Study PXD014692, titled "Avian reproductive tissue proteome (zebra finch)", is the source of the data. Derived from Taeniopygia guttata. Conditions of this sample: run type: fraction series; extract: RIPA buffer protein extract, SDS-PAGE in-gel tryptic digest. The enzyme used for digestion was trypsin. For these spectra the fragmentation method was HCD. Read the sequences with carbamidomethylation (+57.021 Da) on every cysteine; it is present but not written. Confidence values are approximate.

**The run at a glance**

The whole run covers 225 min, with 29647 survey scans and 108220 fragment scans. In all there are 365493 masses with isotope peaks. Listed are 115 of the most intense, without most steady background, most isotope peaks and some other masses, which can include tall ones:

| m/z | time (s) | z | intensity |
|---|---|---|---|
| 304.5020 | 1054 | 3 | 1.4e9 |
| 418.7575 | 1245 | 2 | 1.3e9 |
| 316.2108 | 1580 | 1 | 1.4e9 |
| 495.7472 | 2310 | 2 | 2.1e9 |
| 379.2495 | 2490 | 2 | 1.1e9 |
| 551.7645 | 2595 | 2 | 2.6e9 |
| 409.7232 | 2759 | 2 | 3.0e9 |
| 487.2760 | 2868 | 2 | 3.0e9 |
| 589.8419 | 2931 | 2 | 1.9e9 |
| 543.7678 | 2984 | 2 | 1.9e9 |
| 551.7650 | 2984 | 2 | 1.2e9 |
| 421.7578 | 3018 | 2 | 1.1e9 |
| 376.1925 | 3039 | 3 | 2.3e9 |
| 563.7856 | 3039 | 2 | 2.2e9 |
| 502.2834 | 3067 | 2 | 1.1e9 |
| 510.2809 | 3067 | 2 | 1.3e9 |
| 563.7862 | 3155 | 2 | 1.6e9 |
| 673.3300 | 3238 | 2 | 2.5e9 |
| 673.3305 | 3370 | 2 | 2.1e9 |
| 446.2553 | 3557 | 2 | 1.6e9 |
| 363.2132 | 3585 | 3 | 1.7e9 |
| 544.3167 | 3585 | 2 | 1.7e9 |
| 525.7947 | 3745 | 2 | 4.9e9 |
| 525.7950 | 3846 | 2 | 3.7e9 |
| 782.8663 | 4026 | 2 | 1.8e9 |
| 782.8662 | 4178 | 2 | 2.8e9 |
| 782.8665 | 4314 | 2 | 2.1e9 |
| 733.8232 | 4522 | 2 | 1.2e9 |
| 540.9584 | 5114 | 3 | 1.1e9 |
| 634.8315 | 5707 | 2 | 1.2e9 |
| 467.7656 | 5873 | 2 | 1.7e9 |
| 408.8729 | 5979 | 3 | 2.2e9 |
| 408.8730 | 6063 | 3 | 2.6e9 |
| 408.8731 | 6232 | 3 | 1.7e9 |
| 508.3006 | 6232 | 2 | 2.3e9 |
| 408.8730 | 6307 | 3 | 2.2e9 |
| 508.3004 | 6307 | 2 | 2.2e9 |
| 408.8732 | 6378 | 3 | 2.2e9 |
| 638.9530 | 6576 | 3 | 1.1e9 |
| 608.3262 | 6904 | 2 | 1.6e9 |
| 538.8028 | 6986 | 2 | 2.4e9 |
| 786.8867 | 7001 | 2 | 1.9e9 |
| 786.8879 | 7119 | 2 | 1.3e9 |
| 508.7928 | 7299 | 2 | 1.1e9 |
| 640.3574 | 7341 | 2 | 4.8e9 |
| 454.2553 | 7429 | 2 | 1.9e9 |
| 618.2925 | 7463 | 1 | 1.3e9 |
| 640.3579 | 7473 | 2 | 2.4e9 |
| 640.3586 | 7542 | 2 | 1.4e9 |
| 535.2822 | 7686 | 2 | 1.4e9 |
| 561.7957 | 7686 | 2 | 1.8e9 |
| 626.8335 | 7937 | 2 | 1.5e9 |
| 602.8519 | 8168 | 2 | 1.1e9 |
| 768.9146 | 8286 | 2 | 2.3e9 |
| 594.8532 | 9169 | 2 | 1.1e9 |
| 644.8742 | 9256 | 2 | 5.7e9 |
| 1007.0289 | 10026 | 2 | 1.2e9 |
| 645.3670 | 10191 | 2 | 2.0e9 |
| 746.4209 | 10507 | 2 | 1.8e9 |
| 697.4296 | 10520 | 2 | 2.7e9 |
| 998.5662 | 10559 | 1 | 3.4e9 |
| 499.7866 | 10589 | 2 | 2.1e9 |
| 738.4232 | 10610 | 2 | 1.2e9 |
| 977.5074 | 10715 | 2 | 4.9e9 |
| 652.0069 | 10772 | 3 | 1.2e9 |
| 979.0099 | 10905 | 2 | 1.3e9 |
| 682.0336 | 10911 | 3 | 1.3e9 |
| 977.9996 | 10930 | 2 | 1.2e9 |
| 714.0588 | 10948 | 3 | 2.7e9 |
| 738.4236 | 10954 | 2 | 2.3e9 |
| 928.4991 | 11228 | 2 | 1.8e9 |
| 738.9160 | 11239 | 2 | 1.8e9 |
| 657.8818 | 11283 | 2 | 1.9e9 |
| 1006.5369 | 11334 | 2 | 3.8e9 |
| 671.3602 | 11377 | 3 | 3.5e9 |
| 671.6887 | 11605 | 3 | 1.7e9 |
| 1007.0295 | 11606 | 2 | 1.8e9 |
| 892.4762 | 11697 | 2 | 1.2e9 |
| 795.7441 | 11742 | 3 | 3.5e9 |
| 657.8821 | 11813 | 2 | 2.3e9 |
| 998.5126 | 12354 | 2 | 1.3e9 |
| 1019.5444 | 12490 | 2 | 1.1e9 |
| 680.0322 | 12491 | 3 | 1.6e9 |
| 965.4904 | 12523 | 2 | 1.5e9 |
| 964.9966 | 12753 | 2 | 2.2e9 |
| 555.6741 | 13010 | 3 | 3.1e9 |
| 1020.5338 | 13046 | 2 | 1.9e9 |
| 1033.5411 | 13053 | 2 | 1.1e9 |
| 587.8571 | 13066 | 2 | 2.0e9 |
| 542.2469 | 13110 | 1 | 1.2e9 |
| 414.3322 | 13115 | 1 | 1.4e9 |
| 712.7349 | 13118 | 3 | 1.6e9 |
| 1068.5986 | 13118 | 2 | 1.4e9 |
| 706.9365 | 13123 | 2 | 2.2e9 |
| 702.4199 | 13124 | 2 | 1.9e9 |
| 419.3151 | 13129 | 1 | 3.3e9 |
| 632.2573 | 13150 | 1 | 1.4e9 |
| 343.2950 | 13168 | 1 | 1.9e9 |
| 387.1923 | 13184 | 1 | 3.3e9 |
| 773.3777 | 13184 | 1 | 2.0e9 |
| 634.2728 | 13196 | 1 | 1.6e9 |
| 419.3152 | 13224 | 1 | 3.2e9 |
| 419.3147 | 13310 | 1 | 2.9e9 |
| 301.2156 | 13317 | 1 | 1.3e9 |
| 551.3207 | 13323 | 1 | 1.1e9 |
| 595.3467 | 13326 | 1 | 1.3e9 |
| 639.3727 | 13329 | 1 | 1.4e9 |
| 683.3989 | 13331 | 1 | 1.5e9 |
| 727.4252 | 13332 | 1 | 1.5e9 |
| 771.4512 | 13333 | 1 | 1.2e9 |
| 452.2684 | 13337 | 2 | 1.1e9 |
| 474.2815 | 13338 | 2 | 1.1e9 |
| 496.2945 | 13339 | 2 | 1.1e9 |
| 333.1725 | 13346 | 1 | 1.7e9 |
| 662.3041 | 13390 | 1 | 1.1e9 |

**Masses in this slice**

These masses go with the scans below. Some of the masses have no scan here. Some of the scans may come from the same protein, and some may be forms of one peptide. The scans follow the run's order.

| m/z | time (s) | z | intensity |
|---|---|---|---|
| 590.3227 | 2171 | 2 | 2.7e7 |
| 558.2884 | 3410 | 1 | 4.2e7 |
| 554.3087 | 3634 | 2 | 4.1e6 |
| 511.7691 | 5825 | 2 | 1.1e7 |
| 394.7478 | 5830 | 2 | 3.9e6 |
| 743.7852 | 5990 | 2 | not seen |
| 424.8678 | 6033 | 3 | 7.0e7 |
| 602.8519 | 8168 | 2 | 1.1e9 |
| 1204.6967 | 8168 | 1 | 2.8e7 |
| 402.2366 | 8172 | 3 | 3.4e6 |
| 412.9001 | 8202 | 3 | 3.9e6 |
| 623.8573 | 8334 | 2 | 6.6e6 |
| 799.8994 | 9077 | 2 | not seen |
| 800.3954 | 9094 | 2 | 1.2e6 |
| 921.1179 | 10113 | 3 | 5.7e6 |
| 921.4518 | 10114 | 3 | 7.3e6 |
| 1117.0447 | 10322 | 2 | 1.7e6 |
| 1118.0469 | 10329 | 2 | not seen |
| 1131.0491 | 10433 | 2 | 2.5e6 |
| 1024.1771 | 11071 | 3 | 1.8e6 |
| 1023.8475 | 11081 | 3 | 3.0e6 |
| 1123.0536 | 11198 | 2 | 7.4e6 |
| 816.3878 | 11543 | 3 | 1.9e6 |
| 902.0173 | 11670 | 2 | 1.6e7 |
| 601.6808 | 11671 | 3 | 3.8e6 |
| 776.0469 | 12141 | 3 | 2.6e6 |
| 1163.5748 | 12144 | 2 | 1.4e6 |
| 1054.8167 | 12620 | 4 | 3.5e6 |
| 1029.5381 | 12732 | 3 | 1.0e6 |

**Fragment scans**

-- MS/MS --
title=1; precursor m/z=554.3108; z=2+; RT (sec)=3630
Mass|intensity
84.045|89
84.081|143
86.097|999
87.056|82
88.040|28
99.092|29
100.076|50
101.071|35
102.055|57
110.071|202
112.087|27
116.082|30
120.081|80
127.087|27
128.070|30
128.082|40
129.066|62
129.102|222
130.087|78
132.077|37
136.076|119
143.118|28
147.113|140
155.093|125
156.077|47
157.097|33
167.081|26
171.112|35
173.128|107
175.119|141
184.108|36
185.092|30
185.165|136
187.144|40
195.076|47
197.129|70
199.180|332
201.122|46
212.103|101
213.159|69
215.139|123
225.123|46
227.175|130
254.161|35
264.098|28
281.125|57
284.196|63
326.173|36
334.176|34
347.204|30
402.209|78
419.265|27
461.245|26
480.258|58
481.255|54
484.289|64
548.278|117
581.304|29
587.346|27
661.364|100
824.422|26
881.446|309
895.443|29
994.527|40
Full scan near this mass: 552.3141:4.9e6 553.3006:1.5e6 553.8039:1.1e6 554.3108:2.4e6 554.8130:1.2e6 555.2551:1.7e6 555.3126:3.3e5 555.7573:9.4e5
What it could be: {"ILGYISTGQR": "99%"}
Source protein: aldehyde dehydrogenase (NAD(+)) (ALDH2, H0Z8A2)
Identified fragments: 86.097 = immonium L/I | 199.180 = a2 | 881.446 = y8 | 175.119 = y1 | 227.175 = b2 | 136.076 = immonium Y | 548.278 = y5 | 173.128 = int. IS-CO | 661.364 = y6 | 84.045 = immonium Q-NH3 | 284.196 = b3 | 201.122 = int. IS | 994.527 = y9 | 171.112 = int. LG | 101.071 = immonium Q | 334.176 = int. LGY | 143.118 = int. LG-CO | 112.087 = immonium R-NH3 | 461.245 = y4 | 824.422 = y7

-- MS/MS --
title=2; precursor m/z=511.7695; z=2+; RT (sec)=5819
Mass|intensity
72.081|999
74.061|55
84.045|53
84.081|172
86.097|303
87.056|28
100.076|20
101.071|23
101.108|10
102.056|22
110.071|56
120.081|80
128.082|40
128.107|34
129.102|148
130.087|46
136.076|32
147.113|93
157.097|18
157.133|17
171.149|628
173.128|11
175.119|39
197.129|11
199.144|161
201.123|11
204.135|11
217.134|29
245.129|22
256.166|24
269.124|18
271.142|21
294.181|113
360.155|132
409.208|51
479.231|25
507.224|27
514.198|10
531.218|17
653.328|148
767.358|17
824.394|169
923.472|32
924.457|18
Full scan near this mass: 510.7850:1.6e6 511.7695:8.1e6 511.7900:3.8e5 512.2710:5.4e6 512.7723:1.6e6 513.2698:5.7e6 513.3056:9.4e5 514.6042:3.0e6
What it could be: {"VVGNPFDFK": "99%"}
Source protein: aldehyde dehydrogenase (NAD(+)) (ALDH2, H0Z8A2)
Identified fragments: 72.081 = immonium V | 171.149 = a2 | 84.081 = immonium K-NH3 | 824.394 = y7 | 199.144 = b2 | 129.102 = y1-H2O | 653.328 = y5 | 360.155 = int. PFD | 294.181 = y2 | 147.113 = y1 | 120.081 = immonium F | 409.208 = y3 | 130.087 = y1-NH3 | 217.134 = int. PF-CO | 87.056 = immonium N | 507.224 = int. PFDF | 256.166 = b3 | 245.129 = int. PF | 271.142 = int. VGN | 157.097 = int. VG | 269.124 = int. GNP | 101.108 = immonium K

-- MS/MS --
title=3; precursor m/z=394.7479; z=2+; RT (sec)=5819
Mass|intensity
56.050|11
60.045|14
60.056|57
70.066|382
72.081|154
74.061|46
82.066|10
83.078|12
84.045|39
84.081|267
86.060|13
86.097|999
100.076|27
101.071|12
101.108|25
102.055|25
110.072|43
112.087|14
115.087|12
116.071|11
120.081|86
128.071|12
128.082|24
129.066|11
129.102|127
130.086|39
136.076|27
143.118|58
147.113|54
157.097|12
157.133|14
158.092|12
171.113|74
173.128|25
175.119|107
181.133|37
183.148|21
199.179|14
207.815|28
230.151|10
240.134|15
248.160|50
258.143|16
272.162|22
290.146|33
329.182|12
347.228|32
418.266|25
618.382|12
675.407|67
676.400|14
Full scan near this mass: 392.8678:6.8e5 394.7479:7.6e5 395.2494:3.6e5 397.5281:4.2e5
What it could be: {"LGSLAVTK": "95%"}
Source protein: Transgelin (TAGLN, B5FXC3)
Identified fragments: 86.097 = immonium L/I | 84.081 = immonium K-NH3 | 72.081 = immonium V | 129.102 = y1-H2O | 171.113 = b2 | 675.407 = y7 | 143.118 = a2 | 147.113 = y1 | 248.160 = y2 | 74.061 = immonium T | 130.086 = y1-NH3 | 347.228 = y3 | 418.266 = y4 | 101.108 = immonium K | 272.162 = int. SLA | 258.143 = b3 | 240.134 = b3-H2O | 60.045 = immonium S | 618.382 = y6 | 329.182 = int. GSLA | 230.151 = a3

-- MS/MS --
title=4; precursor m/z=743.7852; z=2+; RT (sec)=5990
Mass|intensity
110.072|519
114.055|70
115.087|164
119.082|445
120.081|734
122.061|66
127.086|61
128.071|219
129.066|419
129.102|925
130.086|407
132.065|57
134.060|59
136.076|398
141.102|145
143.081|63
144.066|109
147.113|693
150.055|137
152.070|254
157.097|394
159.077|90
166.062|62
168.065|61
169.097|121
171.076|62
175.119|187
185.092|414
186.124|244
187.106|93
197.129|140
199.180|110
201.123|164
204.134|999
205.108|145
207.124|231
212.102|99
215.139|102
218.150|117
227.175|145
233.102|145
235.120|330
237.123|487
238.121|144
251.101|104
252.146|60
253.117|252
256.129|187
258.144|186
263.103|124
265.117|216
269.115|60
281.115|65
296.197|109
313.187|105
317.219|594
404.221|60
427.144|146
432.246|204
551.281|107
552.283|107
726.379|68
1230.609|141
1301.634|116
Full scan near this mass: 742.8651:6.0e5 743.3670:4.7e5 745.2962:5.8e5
What it could be: unassigned

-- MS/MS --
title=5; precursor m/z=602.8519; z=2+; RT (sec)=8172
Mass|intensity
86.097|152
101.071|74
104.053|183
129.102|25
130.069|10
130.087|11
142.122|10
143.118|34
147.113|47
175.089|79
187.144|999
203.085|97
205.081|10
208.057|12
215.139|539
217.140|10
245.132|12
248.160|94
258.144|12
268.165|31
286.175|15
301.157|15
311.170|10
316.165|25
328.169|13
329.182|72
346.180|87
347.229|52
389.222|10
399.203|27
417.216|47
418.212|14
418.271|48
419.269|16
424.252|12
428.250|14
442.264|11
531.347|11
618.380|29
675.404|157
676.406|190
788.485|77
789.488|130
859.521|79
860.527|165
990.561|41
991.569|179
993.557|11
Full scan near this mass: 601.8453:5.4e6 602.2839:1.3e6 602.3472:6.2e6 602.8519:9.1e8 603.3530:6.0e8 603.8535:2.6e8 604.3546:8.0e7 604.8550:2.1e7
Against scan 3, the neutral mass is about 416.21 Da heavier. Recurring here: scan 3's y1, y2, y3, y6 and y7.
What it could be: {"TLMALGSLAVTK": "99%"}
Source protein: Transgelin (TAGLN, B5FXC3)
Identified fragments: 187.144 = a2 | 215.139 = b2 | 104.053 = immonium M | 675.404 = y7 | 86.097 = immonium L/I | 203.085 = int. MA | 248.160 = y2 | 346.180 = b3 | 859.521 = y9 | 175.089 = int. MA-CO | 788.485 = y8 | 329.182 = int. ALGS | 347.229 = y3 | 417.216 = b4 | 147.113 = y1 | 990.561 = y10 | 618.380 = y6 | 399.203 = b4-H2O | 129.102 = y1-H2O | 328.169 = b3-H2O | 258.144 = int. LGS | 245.132 = int. LM | 531.347 = y5 | 130.087 = y1-NH3 | 389.222 = a4

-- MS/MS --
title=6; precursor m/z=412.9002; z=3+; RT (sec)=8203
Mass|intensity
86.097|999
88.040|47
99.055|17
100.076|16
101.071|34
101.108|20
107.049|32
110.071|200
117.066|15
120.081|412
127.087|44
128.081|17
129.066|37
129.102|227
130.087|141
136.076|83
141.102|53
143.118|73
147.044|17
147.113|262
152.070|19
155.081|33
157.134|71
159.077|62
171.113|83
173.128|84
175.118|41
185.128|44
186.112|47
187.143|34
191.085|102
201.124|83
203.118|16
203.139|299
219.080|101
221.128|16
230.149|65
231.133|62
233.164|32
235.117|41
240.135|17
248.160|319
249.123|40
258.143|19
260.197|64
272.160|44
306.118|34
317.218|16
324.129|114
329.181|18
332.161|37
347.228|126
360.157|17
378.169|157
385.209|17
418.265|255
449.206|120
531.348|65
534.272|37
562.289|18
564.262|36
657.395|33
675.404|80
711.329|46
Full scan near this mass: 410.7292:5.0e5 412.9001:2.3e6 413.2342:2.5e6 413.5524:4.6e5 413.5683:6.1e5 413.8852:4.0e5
Compared with scan 5, this peptide measures about 31.99 Da heavier. Shared peaks include that scan's y1, y2, y3, y5 and y7. Moved by the same mass: scan 5's b3 to 378.169, b4 to 449.206.
What it could be: {"TLM[Dioxidation]ALGSLAVTK": "85%"}
Source protein: Transgelin (TAGLN, B5FXC3)
Identified fragments: 86.097 = immonium L/I | 248.160 = y2 | 147.113 = y1 | 418.265 = y4 | 129.102 = y1-H2O | 378.169 = b3 | 130.087 = y1-NH3 | 347.228 = y3 | 449.206 = b4 | 201.124 = y4-NH3 2+ | 171.113 = int. LG | 675.404 = y7 | 143.118 = int. LG-CO | 157.134 = int. AL-CO | 230.149 = y2-H2O | 531.348 = y5 | 231.133 = y2-NH3 | 185.128 = int. AL | 272.160 = int. SLA | 187.143 = a2 | 657.395 = y7-H2O | 101.108 = immonium K | 258.143 = int. LGS | 329.181 = int. ALGS | 562.289 = b5 | 360.157 = b3-H2O | 240.135 = int. LGS-H2O

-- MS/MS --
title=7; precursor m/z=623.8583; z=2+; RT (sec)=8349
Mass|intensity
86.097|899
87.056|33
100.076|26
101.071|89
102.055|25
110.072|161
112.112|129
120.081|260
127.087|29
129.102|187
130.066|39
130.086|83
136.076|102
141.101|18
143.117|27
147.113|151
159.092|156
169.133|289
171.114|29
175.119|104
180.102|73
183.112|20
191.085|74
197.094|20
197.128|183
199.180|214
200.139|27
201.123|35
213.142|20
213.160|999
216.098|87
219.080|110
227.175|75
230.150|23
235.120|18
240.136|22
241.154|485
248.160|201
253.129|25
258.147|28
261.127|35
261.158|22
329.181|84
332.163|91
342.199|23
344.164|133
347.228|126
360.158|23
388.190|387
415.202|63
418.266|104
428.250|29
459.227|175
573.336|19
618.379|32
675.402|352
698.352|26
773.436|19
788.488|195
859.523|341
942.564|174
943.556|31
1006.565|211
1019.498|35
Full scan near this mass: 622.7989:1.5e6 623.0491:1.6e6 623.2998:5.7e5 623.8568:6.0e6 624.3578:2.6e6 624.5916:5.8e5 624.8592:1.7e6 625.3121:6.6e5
Compared with scan 5, the neutral mass is about 42.01 Da heavier. The peaks in common include scan 5's y1, y2, y3, y6, y7, y8 and y9. Moved by the same mass: that scan's b3 to 388.190, b4 to 459.227.
What it could be: {"[Delta:H(2)C(2)]-TLM[Oxidation]ALGSLAVTK": "85%"}
Source protein: Transgelin (TAGLN, B5FXC3)
Identified fragments: 213.160 = a2 | 86.097 = immonium L/I | 241.154 = b2 | 388.190 = b3 | 675.402 = y7 | 859.523 = y9 | 1006.565 = y10 | 248.160 = y2 | 788.488 = y8 | 129.102 = y1-H2O | 459.227 = b4 | 942.564 = y10-CH4SO | 147.113 = y1 | 347.228 = y3 | 219.080 = int. M[Oxidation]A | 418.266 = y4 | 332.163 = int. LM[Oxidation]A | 329.181 = int. ALGS | 130.086 = y1-NH3 | 191.085 = int. M[Oxidation]A-CO | 201.123 = int. SL | 261.127 = int. LM[Oxidation] | 618.379 = y6 | 171.114 = int. LG | 258.147 = int. LGS | 143.117 = int. LG-CO | 698.352 = b7-H2O | 100.076 = a1 | 230.150 = y2-H2O | 240.136 = int. LGS-H2O | 183.112 = int. SL-H2O

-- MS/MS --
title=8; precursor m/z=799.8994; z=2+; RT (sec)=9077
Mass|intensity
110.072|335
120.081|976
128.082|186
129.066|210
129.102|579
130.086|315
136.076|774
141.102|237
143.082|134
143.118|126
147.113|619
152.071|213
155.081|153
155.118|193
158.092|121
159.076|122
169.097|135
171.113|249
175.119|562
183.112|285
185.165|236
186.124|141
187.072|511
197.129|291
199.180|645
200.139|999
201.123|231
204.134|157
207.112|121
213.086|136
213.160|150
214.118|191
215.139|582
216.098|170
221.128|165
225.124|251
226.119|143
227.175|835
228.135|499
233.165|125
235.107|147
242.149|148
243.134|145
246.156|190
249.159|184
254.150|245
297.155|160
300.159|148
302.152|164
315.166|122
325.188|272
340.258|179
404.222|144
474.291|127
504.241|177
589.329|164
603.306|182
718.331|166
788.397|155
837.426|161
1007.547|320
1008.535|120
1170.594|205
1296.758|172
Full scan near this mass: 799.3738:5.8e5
What it could be: {"ELGEYGLEAYVEVK": "99%"}
Source protein: aldehyde dehydrogenase (NAD(+)) (ALDH2, H0Z8A2)
Identified fragments: 136.076 = immonium Y | 147.113 = y1 | 215.139 = a2 | 129.102 = y1-H2O | 1007.547 = y9 | 130.086 = y1-NH3 | 225.124 = b2-H2O | 1170.594 = y10 | 837.426 = y7 | 300.159 = b3 | 243.134 = b2 | 474.291 = y4

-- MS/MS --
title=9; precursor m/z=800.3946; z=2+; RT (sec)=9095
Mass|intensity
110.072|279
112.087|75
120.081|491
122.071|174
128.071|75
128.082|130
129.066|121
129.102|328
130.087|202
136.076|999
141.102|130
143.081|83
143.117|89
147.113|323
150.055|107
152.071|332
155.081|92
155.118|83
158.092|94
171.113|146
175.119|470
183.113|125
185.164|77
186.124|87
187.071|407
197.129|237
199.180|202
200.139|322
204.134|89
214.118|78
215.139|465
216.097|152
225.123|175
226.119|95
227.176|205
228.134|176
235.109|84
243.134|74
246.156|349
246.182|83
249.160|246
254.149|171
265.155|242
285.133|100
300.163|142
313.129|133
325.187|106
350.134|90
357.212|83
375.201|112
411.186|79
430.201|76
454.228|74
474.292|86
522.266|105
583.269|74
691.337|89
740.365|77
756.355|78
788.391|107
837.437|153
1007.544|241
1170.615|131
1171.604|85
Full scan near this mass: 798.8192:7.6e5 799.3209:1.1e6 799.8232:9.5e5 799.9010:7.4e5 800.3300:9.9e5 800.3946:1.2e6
What it could be: {"ELGEYGLEAYVEVK via the M+1 peak": "90%"}
Source protein: aldehyde dehydrogenase (NAD(+)) (ALDH2, H0Z8A2)
Identified fragments: 136.076 = immonium Y | 215.139 = a2 | 129.102 = y1-H2O | 147.113 = y1 | 1007.544 = y9 | 130.087 = y1-NH3 | 225.123 = b2-H2O | 837.437 = y7 | 1170.615 = y10 | 350.134 = int. GEY | 474.292 = y4 | 246.182 = y2 | 357.212 = y3-H2O | 411.186 = b4-H2O | 243.134 = b2

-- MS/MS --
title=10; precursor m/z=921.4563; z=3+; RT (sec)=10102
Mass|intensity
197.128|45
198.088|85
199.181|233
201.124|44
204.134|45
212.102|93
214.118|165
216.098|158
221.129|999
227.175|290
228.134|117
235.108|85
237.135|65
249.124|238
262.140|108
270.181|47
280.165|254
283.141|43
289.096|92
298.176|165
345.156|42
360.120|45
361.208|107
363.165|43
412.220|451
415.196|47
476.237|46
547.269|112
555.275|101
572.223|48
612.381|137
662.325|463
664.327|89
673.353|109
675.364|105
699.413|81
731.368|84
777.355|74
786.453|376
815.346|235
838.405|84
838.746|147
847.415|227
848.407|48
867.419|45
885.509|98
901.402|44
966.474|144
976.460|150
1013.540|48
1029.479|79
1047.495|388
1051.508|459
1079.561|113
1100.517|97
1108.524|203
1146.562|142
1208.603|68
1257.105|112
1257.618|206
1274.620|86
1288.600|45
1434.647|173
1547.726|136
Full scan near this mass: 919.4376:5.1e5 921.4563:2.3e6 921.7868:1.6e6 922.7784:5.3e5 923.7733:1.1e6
What it could be: {"TFPSINPATGEVICQVAEGDKADVDK via the M+1 peak": "99%"}
Source protein: aldehyde dehydrogenase (NAD(+)) (ALDH2, H0Z8A2)
Identified fragments: 221.129 = a2 | 1051.508 = y20 2+ | 412.220 = int. PSIN | 1047.495 = y10 | 280.165 = int. PSI-H2O | 249.124 = b2 | 847.415 = y8 | 1108.524 = y21 2+ | 1434.647 = y13 | 298.176 = int. PSI | 976.460 = y9 | 838.746 = y24 3+ 13C | 1146.562 = y11 | 1547.726 = y14 | 228.134 = int. IN | 547.269 = y5 | 1257.105 = y24 2+ | 262.140 = y2 | 361.208 = y3 | 675.364 = y6 | 555.275 = int. PATGEV | 212.102 = int. NP | 289.096 = int. CQ | 1274.620 = y12 | 838.405 = y24 3+ | 1029.479 = y10-H2O | 1208.603 = y23 2+ | 415.196 = b4-H2O | 476.237 = y4 | 201.124 = int. SI | 283.141 = int. NPA

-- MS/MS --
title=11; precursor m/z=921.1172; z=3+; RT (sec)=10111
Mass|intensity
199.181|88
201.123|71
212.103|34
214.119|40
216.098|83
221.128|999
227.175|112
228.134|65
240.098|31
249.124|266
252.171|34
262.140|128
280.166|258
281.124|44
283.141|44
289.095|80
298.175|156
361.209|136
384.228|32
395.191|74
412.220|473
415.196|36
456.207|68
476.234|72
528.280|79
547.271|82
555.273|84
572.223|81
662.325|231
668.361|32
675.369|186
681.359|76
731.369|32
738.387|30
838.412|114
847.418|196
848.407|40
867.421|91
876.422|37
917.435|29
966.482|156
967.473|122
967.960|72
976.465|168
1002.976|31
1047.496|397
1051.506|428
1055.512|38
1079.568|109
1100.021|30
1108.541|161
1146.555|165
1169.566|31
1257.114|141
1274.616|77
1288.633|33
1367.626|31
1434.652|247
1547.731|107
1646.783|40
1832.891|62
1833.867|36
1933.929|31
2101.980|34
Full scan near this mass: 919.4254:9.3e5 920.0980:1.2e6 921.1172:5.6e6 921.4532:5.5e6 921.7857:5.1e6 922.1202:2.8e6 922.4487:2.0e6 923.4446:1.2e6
What it could be: {"TFPSINPATGEVICQVAEGDKADVDK": "99%"}
Source protein: aldehyde dehydrogenase (NAD(+)) (ALDH2, H0Z8A2)
Identified fragments: 221.128 = a2 | 412.220 = int. PSIN | 1051.506 = y20 2+ | 1047.496 = y10 | 249.124 = b2 | 280.166 = int. PSI-H2O | 1434.652 = y13 | 847.418 = y8 | 675.369 = y6 | 976.465 = y9 | 1146.555 = y11 | 1108.541 = y21 2+ | 298.175 = int. PSI | 1257.114 = y24 2+ | 361.209 = y3 | 262.140 = y2 | 967.473 = y18 2+ | 838.412 = y24 3+ | 1547.731 = y14 | 547.271 = y5 | 289.095 = int. CQ | 528.280 = b5-H2O | 1274.616 = y12 | 476.234 = y4 | 201.123 = int. SI | 456.207 = int. PATGE | 228.134 = int. IN | 1832.891 = y17 | 283.141 = int. NPA | 1646.783 = y15 | 415.196 = b4-H2O | 2101.980 = y20 | 212.103 = int. NP | 1002.976 = y19 2+ | 1933.929 = y18 | 1100.021 = y21-NH3 2+

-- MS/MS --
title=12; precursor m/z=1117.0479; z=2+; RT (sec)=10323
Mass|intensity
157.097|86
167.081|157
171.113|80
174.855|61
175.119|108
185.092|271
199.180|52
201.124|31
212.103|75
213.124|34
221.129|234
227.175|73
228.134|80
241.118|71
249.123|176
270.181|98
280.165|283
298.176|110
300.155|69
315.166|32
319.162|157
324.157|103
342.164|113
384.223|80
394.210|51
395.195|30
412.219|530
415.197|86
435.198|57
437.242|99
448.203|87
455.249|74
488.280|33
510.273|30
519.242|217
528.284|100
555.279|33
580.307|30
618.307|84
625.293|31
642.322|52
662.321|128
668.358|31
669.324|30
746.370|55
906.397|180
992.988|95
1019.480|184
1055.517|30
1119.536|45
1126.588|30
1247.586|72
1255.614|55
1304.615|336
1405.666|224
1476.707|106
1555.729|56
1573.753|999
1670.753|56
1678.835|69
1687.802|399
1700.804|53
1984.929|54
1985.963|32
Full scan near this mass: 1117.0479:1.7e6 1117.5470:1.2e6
Relative to scan 11, the neutral mass is about 528.25 Da lighter. Recurring here: scan 11's b2. Shifted by that mass: that scan's y8 to 319.162 (y3 here), y10 to 519.242 (y5 here), y11 to 618.307 (y6 here), y12 to 746.370 (y7 here), y13 to 906.397 (y8 here).
What it could be: {"TFPSINPATGEVICQVAEGDK": "99%"}
Source protein: aldehyde dehydrogenase (NAD(+)) (ALDH2, H0Z8A2)
Identified fragments: 1573.753 = y15 | 412.219 = int. PSIN | 1687.802 = y16 | 1304.615 = y12 | 280.165 = int. PSI-H2O | 185.092 = int. PS | 221.129 = a2 | 1405.666 = y13 | 519.242 = y5 | 1019.480 = y9 | 906.397 = y8 | 249.123 = b2 | 319.162 = y3 | 167.081 = int. PS-H2O | 298.176 = int. PSI | 1476.707 = y14 | 528.284 = b5-H2O | 992.988 = y19 2+ | 448.203 = y4 | 157.097 = int. PS-CO | 415.197 = b4-H2O | 618.307 = y6 | 228.134 = int. IN | 171.113 = int. VA | 212.103 = int. NP | 1247.586 = y11 | 300.155 = int. VAE | 1555.729 = y15-H2O | 1670.753 = y16-NH3 | 746.370 = y7 | 642.322 = b6-H2O | 555.279 = int. PATGEV | 315.166 = int. SIN | 201.124 = int. SI | 580.307 = int. PSINPA

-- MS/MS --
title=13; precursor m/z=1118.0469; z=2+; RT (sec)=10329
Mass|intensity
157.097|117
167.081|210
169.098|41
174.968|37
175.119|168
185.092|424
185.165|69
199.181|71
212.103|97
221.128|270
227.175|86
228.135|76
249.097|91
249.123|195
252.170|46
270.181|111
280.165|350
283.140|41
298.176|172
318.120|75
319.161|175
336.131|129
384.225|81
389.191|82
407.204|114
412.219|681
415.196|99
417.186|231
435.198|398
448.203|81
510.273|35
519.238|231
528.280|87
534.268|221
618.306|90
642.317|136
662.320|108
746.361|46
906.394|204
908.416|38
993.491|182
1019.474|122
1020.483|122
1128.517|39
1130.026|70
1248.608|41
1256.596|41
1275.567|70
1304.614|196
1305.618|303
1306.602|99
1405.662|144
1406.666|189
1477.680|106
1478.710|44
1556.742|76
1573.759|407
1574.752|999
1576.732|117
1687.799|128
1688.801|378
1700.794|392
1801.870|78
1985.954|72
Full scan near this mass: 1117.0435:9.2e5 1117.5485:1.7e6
What it could be: {"TFPSINPATGEVICQVAEGDK via the M+2 peak": "85%", "TFPSIN[Deamidated]PATGEVICQVAEGDK via the M+1 peak": "10%"}
Source protein: aldehyde dehydrogenase (NAD(+)) (ALDH2, H0Z8A2)
Identified fragments for the leading candidate: 1574.752 = y15 13C | 412.219 = int. PSIN | 1573.759 = y15 | 1688.801 = y16 13C | 280.165 = int. PSI-H2O | 1305.618 = y12 13C | 221.128 = a2 | 519.238 = y5 | 906.394 = y8 | 1304.614 = y12 | 249.123 = b2 | 1406.666 = y13 13C | 319.161 = y3 | 298.176 = int. PSI | 1405.662 = y13 | 642.317 = b6-H2O | 1687.799 = y16 | 1019.474 = y9 | 1020.483 = y9 13C | 415.196 = b4-H2O | 618.306 = y6 | 528.280 = b5-H2O | 448.203 = y4 | 1556.742 = y15-NH3 | 746.361 = y7 | 283.140 = int. NPA

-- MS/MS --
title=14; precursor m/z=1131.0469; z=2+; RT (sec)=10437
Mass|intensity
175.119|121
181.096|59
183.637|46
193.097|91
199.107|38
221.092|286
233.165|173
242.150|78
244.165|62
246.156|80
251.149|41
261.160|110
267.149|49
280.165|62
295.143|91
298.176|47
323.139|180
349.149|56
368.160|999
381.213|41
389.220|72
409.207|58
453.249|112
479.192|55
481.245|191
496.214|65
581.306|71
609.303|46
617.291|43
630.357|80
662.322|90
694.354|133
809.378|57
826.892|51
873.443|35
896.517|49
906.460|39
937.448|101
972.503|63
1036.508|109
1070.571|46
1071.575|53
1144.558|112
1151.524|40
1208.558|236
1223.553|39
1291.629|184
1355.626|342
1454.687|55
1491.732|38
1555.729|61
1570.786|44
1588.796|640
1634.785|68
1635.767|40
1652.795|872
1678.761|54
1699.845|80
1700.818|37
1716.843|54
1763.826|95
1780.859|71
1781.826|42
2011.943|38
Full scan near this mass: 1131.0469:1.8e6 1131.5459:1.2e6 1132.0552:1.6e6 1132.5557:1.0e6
What it could be: {"GYFIQPTVFGDVQDSM[Oxidation]TIAR": "99%"}
Source protein: aldehyde dehydrogenase (NAD(+)) (ALDH2, H0Z8A2)
Identified fragments: 368.160 = b3 | 1652.795 = y15 | 1588.796 = y15-CH4SO | 1355.626 = y12 | 221.092 = b2 | 1208.558 = y11 | 481.245 = b4 | 1291.629 = y12-CH4SO | 233.165 = int. FI-CO | 694.354 = y6 | 175.119 = y1 | 453.249 = a4 | 1144.558 = y11-CH4SO | 261.160 = int. FI | 1036.508 = y9 | 937.448 = y8 | 1763.826 = y16-NH3 | 193.097 = a2 | 246.156 = y2 | 630.357 = y6-CH4SO | 242.150 = int. IQ | 389.220 = int. FIQ | 581.306 = a5 | 1780.859 = y16 | 1634.785 = y15-H2O | 280.165 = int. PTV-H2O | 1555.729 = y14 | 181.096 = int. PT-H2O | 809.378 = y7 | 1454.687 = y13 | 1716.843 = y16-CH4SO | 298.176 = int. PTV | 609.303 = b5 | 617.291 = int. PTVFGD | 1635.767 = y15-NH3 | 199.107 = int. PT | 873.443 = y8-CH4SO

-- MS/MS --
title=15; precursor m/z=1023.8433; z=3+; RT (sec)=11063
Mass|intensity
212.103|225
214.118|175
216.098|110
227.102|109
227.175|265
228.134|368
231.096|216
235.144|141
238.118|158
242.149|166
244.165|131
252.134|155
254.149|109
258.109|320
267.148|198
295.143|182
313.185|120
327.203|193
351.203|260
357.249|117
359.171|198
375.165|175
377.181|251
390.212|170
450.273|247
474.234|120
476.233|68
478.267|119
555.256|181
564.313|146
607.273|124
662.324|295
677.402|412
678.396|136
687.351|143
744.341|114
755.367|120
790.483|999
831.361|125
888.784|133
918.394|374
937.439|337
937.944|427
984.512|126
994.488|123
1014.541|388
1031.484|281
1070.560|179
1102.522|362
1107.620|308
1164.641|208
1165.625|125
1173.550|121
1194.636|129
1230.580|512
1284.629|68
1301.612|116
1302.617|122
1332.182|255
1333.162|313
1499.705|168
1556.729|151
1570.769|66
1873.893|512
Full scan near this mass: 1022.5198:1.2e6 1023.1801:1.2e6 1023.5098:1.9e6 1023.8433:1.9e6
What it could be: {"EAGFPPGVVNIIPGYGPTAGAAISSHMDVDK via the M+2 peak": "95%"}
Source protein: aldehyde dehydrogenase (NAD(+)) (ALDH2, H0Z8A2)
Identified fragments: 1230.580 = y12 | 1873.893 = y19 | 937.944 = y19 2+ 13C | 918.394 = y8 | 1102.522 = y10 | 937.439 = y19 2+ | 258.109 = b3 | 1031.484 = y9 | 351.203 = int. PPGV | 1332.182 = y27 2+ | 450.273 = int. PPGVV | 327.203 = int. VNI | 375.165 = int. PGYG | 1499.705 = y15 | 252.134 = int. PPG | 1556.729 = y16 | 564.313 = int. PPGVVN | 1194.636 = b12 | 831.361 = y7 | 607.273 = y5 | 1302.617 = y13 13C | 1173.550 = y11 | 755.367 = b8 | 313.185 = int. VVN | 1301.612 = y13 | 744.341 = y6 | 254.149 = int. PGV | 476.233 = y4

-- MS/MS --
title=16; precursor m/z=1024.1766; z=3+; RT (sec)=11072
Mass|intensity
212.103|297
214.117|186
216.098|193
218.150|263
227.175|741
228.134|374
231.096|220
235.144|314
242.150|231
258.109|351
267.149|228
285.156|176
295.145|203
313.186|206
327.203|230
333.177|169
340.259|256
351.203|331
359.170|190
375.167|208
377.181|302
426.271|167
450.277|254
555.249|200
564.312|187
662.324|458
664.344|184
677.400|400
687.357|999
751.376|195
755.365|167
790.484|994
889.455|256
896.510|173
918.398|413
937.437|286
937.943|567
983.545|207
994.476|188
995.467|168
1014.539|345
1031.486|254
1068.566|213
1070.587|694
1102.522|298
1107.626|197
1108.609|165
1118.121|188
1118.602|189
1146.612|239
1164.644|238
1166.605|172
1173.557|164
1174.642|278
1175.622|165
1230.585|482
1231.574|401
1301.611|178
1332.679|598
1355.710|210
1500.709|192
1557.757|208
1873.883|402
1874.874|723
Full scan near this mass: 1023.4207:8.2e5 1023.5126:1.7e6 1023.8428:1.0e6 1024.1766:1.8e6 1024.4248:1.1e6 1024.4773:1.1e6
What it could be: {"EAGFPPGVVN[Deamidated]IIPGYGPTAGAAISSHMDVDK via the M+2 peak": "85%", "EAGFPPGVVNIIPGYGPTAGAAISSHMDVDK via the M+3 peak": "5%"}
Source protein: aldehyde dehydrogenase (NAD(+)) (ALDH2, H0Z8A2)
Identified fragments for the leading candidate: 1874.874 = y19 13C | 1332.679 = y27 2+ | 937.943 = y19 2+ 13C | 1230.585 = y12 | 918.398 = y8 | 1873.883 = y19 | 258.109 = b3 | 1102.522 = y10 | 937.437 = y19 2+ | 1031.486 = y9 | 1301.611 = y13 | 755.365 = b8 | 1173.557 = y11

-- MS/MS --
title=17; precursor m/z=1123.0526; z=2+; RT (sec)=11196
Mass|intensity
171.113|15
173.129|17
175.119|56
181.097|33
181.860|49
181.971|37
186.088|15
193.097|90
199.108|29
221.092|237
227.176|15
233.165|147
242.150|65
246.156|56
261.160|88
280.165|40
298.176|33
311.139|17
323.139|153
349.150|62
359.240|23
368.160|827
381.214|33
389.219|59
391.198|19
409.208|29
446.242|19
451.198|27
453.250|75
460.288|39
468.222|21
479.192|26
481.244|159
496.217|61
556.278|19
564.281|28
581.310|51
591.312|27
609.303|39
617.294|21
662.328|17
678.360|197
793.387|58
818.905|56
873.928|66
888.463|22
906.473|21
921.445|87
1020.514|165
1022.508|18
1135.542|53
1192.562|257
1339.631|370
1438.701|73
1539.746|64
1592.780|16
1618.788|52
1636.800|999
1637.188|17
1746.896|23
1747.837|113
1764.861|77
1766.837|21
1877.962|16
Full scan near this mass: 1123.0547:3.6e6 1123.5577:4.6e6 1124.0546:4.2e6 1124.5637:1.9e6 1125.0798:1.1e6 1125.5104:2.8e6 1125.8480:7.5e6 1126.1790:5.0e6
Against scan 14, the neutral mass is about 15.99 Da lighter. Recurring here: scan 14's b2, b3, b4, b5, y1 and y2. Moved by the same mass: that scan's y6 to 678.360, y7 to 793.387, y8 to 921.445, y9 to 1020.514, y11 to 1192.562.
What it could be: {"GYFIQPTVFGDVQDSMTIAR": "99%"}
Source protein: aldehyde dehydrogenase (NAD(+)) (ALDH2, H0Z8A2)
Identified fragments: 1636.800 = y15 | 368.160 = b3 | 1339.631 = y12 | 1192.562 = y11 | 221.092 = b2 | 678.360 = y6 | 1020.514 = y9 | 481.244 = b4 | 233.165 = int. FI-CO | 1747.837 = y16-NH3 | 193.097 = a2 | 261.160 = int. FI | 921.445 = y8 | 1764.861 = y16 | 453.250 = a4 | 1438.701 = y13 | 873.928 = y16-H2O 2+ | 242.150 = int. IQ | 1539.746 = y14 | 389.219 = int. FIQ | 793.387 = y7 | 246.156 = y2 | 175.119 = y1 | 818.905 = y15 2+ | 1135.542 = y10 | 1618.788 = y15-H2O | 581.310 = a5 | 280.165 = int. PTV-H2O | 460.288 = y4 | 609.303 = b5 | 181.097 = int. PT-H2O | 298.176 = int. PTV | 199.108 = int. PT | 359.240 = y3 | 888.463 = b8-H2O | 617.294 = int. PTVFGD | 906.473 = b8 | 311.139 = int. YF | 171.113 = int. PT-CO

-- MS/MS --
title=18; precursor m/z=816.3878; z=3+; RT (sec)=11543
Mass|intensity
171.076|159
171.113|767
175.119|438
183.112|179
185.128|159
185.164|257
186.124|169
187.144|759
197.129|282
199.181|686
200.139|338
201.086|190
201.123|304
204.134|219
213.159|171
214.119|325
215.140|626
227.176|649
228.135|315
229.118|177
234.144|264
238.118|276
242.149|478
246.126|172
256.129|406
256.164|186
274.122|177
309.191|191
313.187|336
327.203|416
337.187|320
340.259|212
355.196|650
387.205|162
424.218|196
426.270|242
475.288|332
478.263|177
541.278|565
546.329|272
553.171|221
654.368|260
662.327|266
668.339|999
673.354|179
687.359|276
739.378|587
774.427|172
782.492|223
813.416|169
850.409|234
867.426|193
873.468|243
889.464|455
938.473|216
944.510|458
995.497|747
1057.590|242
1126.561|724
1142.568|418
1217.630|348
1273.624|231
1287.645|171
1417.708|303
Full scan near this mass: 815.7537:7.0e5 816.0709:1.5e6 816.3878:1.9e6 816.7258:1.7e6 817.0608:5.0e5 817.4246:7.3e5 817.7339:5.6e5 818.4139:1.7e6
What it could be: {"[Delta:H(2)C(2)]-AGTVWINCYDVFGAQAPFGGYK": "85%"}
Source protein: aldehyde dehydrogenase (NAD(+)) (ALDH2, H0Z8A2)
Identified fragments: 668.339 = y6 | 995.497 = y10 | 355.196 = b4 | 739.378 = y7 | 541.278 = b5 | 1142.568 = y11 | 327.203 = a4 | 256.129 = b3 | 337.187 = b4-H2O | 228.135 = a3 | 238.118 = b3-H2O | 654.368 = b6 | 850.409 = y8-NH3 | 553.171 = int. NCYD | 938.473 = y9 | 424.218 = y4 | 867.426 = y8 | 387.205 = int. TVW

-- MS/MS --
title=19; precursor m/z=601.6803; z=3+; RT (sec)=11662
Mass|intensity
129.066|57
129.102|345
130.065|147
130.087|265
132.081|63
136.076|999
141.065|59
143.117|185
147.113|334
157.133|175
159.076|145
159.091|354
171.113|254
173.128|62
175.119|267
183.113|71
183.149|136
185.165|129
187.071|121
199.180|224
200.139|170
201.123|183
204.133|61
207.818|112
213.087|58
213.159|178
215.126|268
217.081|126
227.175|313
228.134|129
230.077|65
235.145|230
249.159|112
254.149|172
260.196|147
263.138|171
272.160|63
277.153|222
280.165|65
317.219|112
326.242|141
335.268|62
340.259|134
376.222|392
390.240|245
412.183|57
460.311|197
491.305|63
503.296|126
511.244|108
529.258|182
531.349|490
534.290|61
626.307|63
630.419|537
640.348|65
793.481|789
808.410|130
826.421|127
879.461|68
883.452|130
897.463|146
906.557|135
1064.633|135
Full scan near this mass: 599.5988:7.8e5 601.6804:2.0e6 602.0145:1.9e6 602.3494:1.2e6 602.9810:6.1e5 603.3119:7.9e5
What it could be: {"VAEQTPLSALYVASLIK": "99%"}
Source protein: aldehyde dehydrogenase (NAD(+)) (ALDH2, H0Z8A2)
Identified fragments: 136.076 = immonium Y | 793.481 = y7 | 630.419 = y6 | 531.349 = y5 | 376.222 = int. LYV | 129.102 = y1-H2O | 147.113 = y1 | 227.175 = int. LI | 130.087 = y1-NH3 | 171.113 = b2 | 235.145 = int. YV-CO | 199.180 = int. LI-CO | 277.153 = int. LY | 460.311 = y4 | 143.117 = a2 | 201.123 = int. LS | 529.258 = b5 | 263.138 = int. YV | 260.196 = y2 | 897.463 = b9 | 159.076 = int. SA | 1064.633 = y10 | 906.557 = y8 | 808.410 = b8-H2O | 826.421 = b8 | 249.159 = int. LY-CO | 511.244 = b5-H2O | 183.113 = int. LS-H2O | 879.461 = b9-H2O | 626.307 = b6 | 272.160 = a3 | 173.128 = int. LS-CO | 141.065 = int. SA-H2O

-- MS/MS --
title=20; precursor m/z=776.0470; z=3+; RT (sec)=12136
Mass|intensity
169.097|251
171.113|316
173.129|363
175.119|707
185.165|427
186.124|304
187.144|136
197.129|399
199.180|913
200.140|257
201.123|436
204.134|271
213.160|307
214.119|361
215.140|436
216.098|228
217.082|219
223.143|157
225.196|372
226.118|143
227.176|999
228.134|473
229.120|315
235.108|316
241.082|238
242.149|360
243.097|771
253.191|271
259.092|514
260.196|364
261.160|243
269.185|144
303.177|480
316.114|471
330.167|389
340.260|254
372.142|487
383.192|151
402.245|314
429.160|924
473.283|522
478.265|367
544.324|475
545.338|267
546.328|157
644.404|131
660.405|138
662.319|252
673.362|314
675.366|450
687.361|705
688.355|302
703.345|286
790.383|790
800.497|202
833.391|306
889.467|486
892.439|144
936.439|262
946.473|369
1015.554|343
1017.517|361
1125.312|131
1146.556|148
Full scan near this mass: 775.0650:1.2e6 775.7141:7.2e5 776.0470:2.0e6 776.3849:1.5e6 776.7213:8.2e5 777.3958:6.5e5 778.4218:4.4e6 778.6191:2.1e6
What it could be: {"TDIFQTVDLFEAK[Formyl]DMAAVQR": "90%"}
Source protein: Transgelin (TAGLN, B5FXC3)
Identified fragments: 790.383 = y7 | 175.119 = y1 | 473.283 = y4 | 303.177 = y2 | 544.324 = y5 | 675.366 = y6 | 330.167 = b3 | 946.473 = y8 | 1017.517 = y9 | 242.149 = int. AAV | 402.245 = y3 | 217.082 = b2 | 1146.556 = y10

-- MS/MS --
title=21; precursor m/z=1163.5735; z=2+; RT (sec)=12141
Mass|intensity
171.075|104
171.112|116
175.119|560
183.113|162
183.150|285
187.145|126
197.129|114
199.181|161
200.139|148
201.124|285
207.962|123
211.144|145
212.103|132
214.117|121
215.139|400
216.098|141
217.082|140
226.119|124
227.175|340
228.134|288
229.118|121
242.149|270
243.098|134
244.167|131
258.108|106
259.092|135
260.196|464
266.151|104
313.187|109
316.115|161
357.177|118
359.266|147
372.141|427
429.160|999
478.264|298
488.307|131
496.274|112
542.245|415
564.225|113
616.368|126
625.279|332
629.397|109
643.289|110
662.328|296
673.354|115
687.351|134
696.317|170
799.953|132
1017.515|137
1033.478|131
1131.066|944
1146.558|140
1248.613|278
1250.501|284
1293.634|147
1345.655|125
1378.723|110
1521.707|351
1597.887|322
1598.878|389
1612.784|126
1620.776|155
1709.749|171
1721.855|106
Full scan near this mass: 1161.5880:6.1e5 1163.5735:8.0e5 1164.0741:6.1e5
What it could be: unidentified

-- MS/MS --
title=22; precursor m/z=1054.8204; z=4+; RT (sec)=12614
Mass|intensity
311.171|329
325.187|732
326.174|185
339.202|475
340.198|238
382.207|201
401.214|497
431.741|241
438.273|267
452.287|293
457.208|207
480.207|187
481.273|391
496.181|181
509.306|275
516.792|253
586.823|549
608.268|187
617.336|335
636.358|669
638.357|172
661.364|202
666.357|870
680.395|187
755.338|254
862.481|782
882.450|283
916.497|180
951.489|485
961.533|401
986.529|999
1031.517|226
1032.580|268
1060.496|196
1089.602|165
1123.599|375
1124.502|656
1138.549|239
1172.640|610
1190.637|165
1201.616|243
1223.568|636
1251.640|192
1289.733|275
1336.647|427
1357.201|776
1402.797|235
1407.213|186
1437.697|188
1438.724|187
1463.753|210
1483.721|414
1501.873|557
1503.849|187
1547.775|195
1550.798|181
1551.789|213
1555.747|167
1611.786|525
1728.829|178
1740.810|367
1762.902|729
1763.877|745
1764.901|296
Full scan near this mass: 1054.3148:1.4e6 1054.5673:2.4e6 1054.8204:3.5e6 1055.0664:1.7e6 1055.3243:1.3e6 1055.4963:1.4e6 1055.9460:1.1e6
What it could be: no reliable match
Some peaks fit a peptide that may have been co-isolated: NGPVEGAFIVYEDFLM[Oxidation]YK, 2+, precursor 1054.51. Ions: 457.208 = y3 | 1124.502 = y8 | 1223.568 = y9 | 1336.647 = y10 | 1483.721 = y11 | 1611.786 = y13 | 1740.810 = y14

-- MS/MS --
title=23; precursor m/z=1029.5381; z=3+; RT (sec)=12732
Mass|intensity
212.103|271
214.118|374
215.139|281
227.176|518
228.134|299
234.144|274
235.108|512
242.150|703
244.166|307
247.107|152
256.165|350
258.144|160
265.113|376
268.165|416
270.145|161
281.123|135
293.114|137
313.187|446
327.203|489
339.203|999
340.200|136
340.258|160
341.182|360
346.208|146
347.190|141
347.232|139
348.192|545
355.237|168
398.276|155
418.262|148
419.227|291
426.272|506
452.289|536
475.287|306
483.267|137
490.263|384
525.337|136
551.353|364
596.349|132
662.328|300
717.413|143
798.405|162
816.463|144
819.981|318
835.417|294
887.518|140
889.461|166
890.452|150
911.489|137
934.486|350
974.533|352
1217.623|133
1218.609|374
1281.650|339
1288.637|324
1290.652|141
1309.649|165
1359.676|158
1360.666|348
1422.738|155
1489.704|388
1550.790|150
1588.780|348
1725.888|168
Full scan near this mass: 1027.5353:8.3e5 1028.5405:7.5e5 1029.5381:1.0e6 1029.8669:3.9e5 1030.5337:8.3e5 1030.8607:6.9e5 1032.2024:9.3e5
What it could be: {"AYLAALETLDN[Deamidated]GKPYAISYLVDLDMVVK": "55%"}
Source protein: aldehyde dehydrogenase (NAD(+)) (ALDH2, H0Z8A2), if the peptide is right
Identified fragments: 348.192 = b3 | 235.108 = b2 | 490.263 = b5 | 1281.650 = y11 | 419.227 = b4 | 1725.888 = y15 | 1290.652 = y23-NH3 2+

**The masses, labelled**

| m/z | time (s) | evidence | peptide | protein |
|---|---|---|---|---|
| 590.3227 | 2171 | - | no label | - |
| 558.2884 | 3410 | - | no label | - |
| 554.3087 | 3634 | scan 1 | ILGYISTGQR | ALDH2 |
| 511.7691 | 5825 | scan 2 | VVGNPFDFK | ALDH2 |
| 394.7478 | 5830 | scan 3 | LGSLAVTK | TAGLN |
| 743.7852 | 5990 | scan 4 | no label | - |
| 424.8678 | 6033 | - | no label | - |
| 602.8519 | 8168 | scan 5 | TLMALGSLAVTK | TAGLN |
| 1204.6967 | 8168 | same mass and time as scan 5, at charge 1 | TLMALGSLAVTK | TAGLN |
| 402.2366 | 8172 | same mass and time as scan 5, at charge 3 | TLMALGSLAVTK | TAGLN |
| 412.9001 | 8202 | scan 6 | TLM[Dioxidation]ALGSLAVTK | TAGLN |
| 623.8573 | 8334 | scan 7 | [Delta:H(2)C(2)]-TLM[Oxidation]ALGSLAVTK | TAGLN |
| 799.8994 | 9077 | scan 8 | ELGEYGLEAYVEVK | ALDH2 |
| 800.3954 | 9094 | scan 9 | ELGEYGLEAYVEVK via the M+1 peak | ALDH2 |
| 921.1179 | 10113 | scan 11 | TFPSINPATGEVICQVAEGDKADVDK | ALDH2 |
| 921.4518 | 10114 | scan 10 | TFPSINPATGEVICQVAEGDKADVDK via the M+1 peak | ALDH2 |
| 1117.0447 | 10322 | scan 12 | TFPSINPATGEVICQVAEGDK | ALDH2 |
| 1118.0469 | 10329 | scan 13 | TFPSINPATGEVICQVAEGDK via the M+2 peak | ALDH2 |
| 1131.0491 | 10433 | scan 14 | GYFIQPTVFGDVQDSM[Oxidation]TIAR | ALDH2 |
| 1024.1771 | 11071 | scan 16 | EAGFPPGVVN[Deamidated]IIPGYGPTAGAAISSHMDVDK via the M+2 peak | ALDH2 |
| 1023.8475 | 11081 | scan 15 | EAGFPPGVVNIIPGYGPTAGAAISSHMDVDK via the M+2 peak | ALDH2 |
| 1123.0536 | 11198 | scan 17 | GYFIQPTVFGDVQDSMTIAR | ALDH2 |
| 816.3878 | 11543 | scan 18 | [Delta:H(2)C(2)]-AGTVWINCYDVFGAQAPFGGYK | ALDH2 |
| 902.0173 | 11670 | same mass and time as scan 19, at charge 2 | VAEQTPLSALYVASLIK | ALDH2 |
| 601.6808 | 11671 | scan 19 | VAEQTPLSALYVASLIK | ALDH2 |
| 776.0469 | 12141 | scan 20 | TDIFQTVDLFEAK[Formyl]DMAAVQR | TAGLN |
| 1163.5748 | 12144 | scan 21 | no label | - |
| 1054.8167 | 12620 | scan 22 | no label | - |
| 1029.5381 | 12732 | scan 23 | AYLAALETLDN[Deamidated]GKPYAISYLVDLDMVVK (uncertain) | ALDH2, if the peptide is right |

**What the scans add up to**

- Scans 1, 2, 8, 9, 10, 11, 12, 13, 14, 15, 16, 17, 18 and 19: 9 peptides of aldehyde dehydrogenase (NAD(+)) (ALDH2, H0Z8A2). These scans cover residues 56-81, 213-260, 350-358, 373-382, 398-417, 468-489 and 496-509 of its 520 residues. Scan 23 may belong here too.
- Scans 3, 5, 6, 7 and 20: 3 peptides of Transgelin (TAGLN, B5FXC3). These scans cover residues 109-140 of its 152 residues.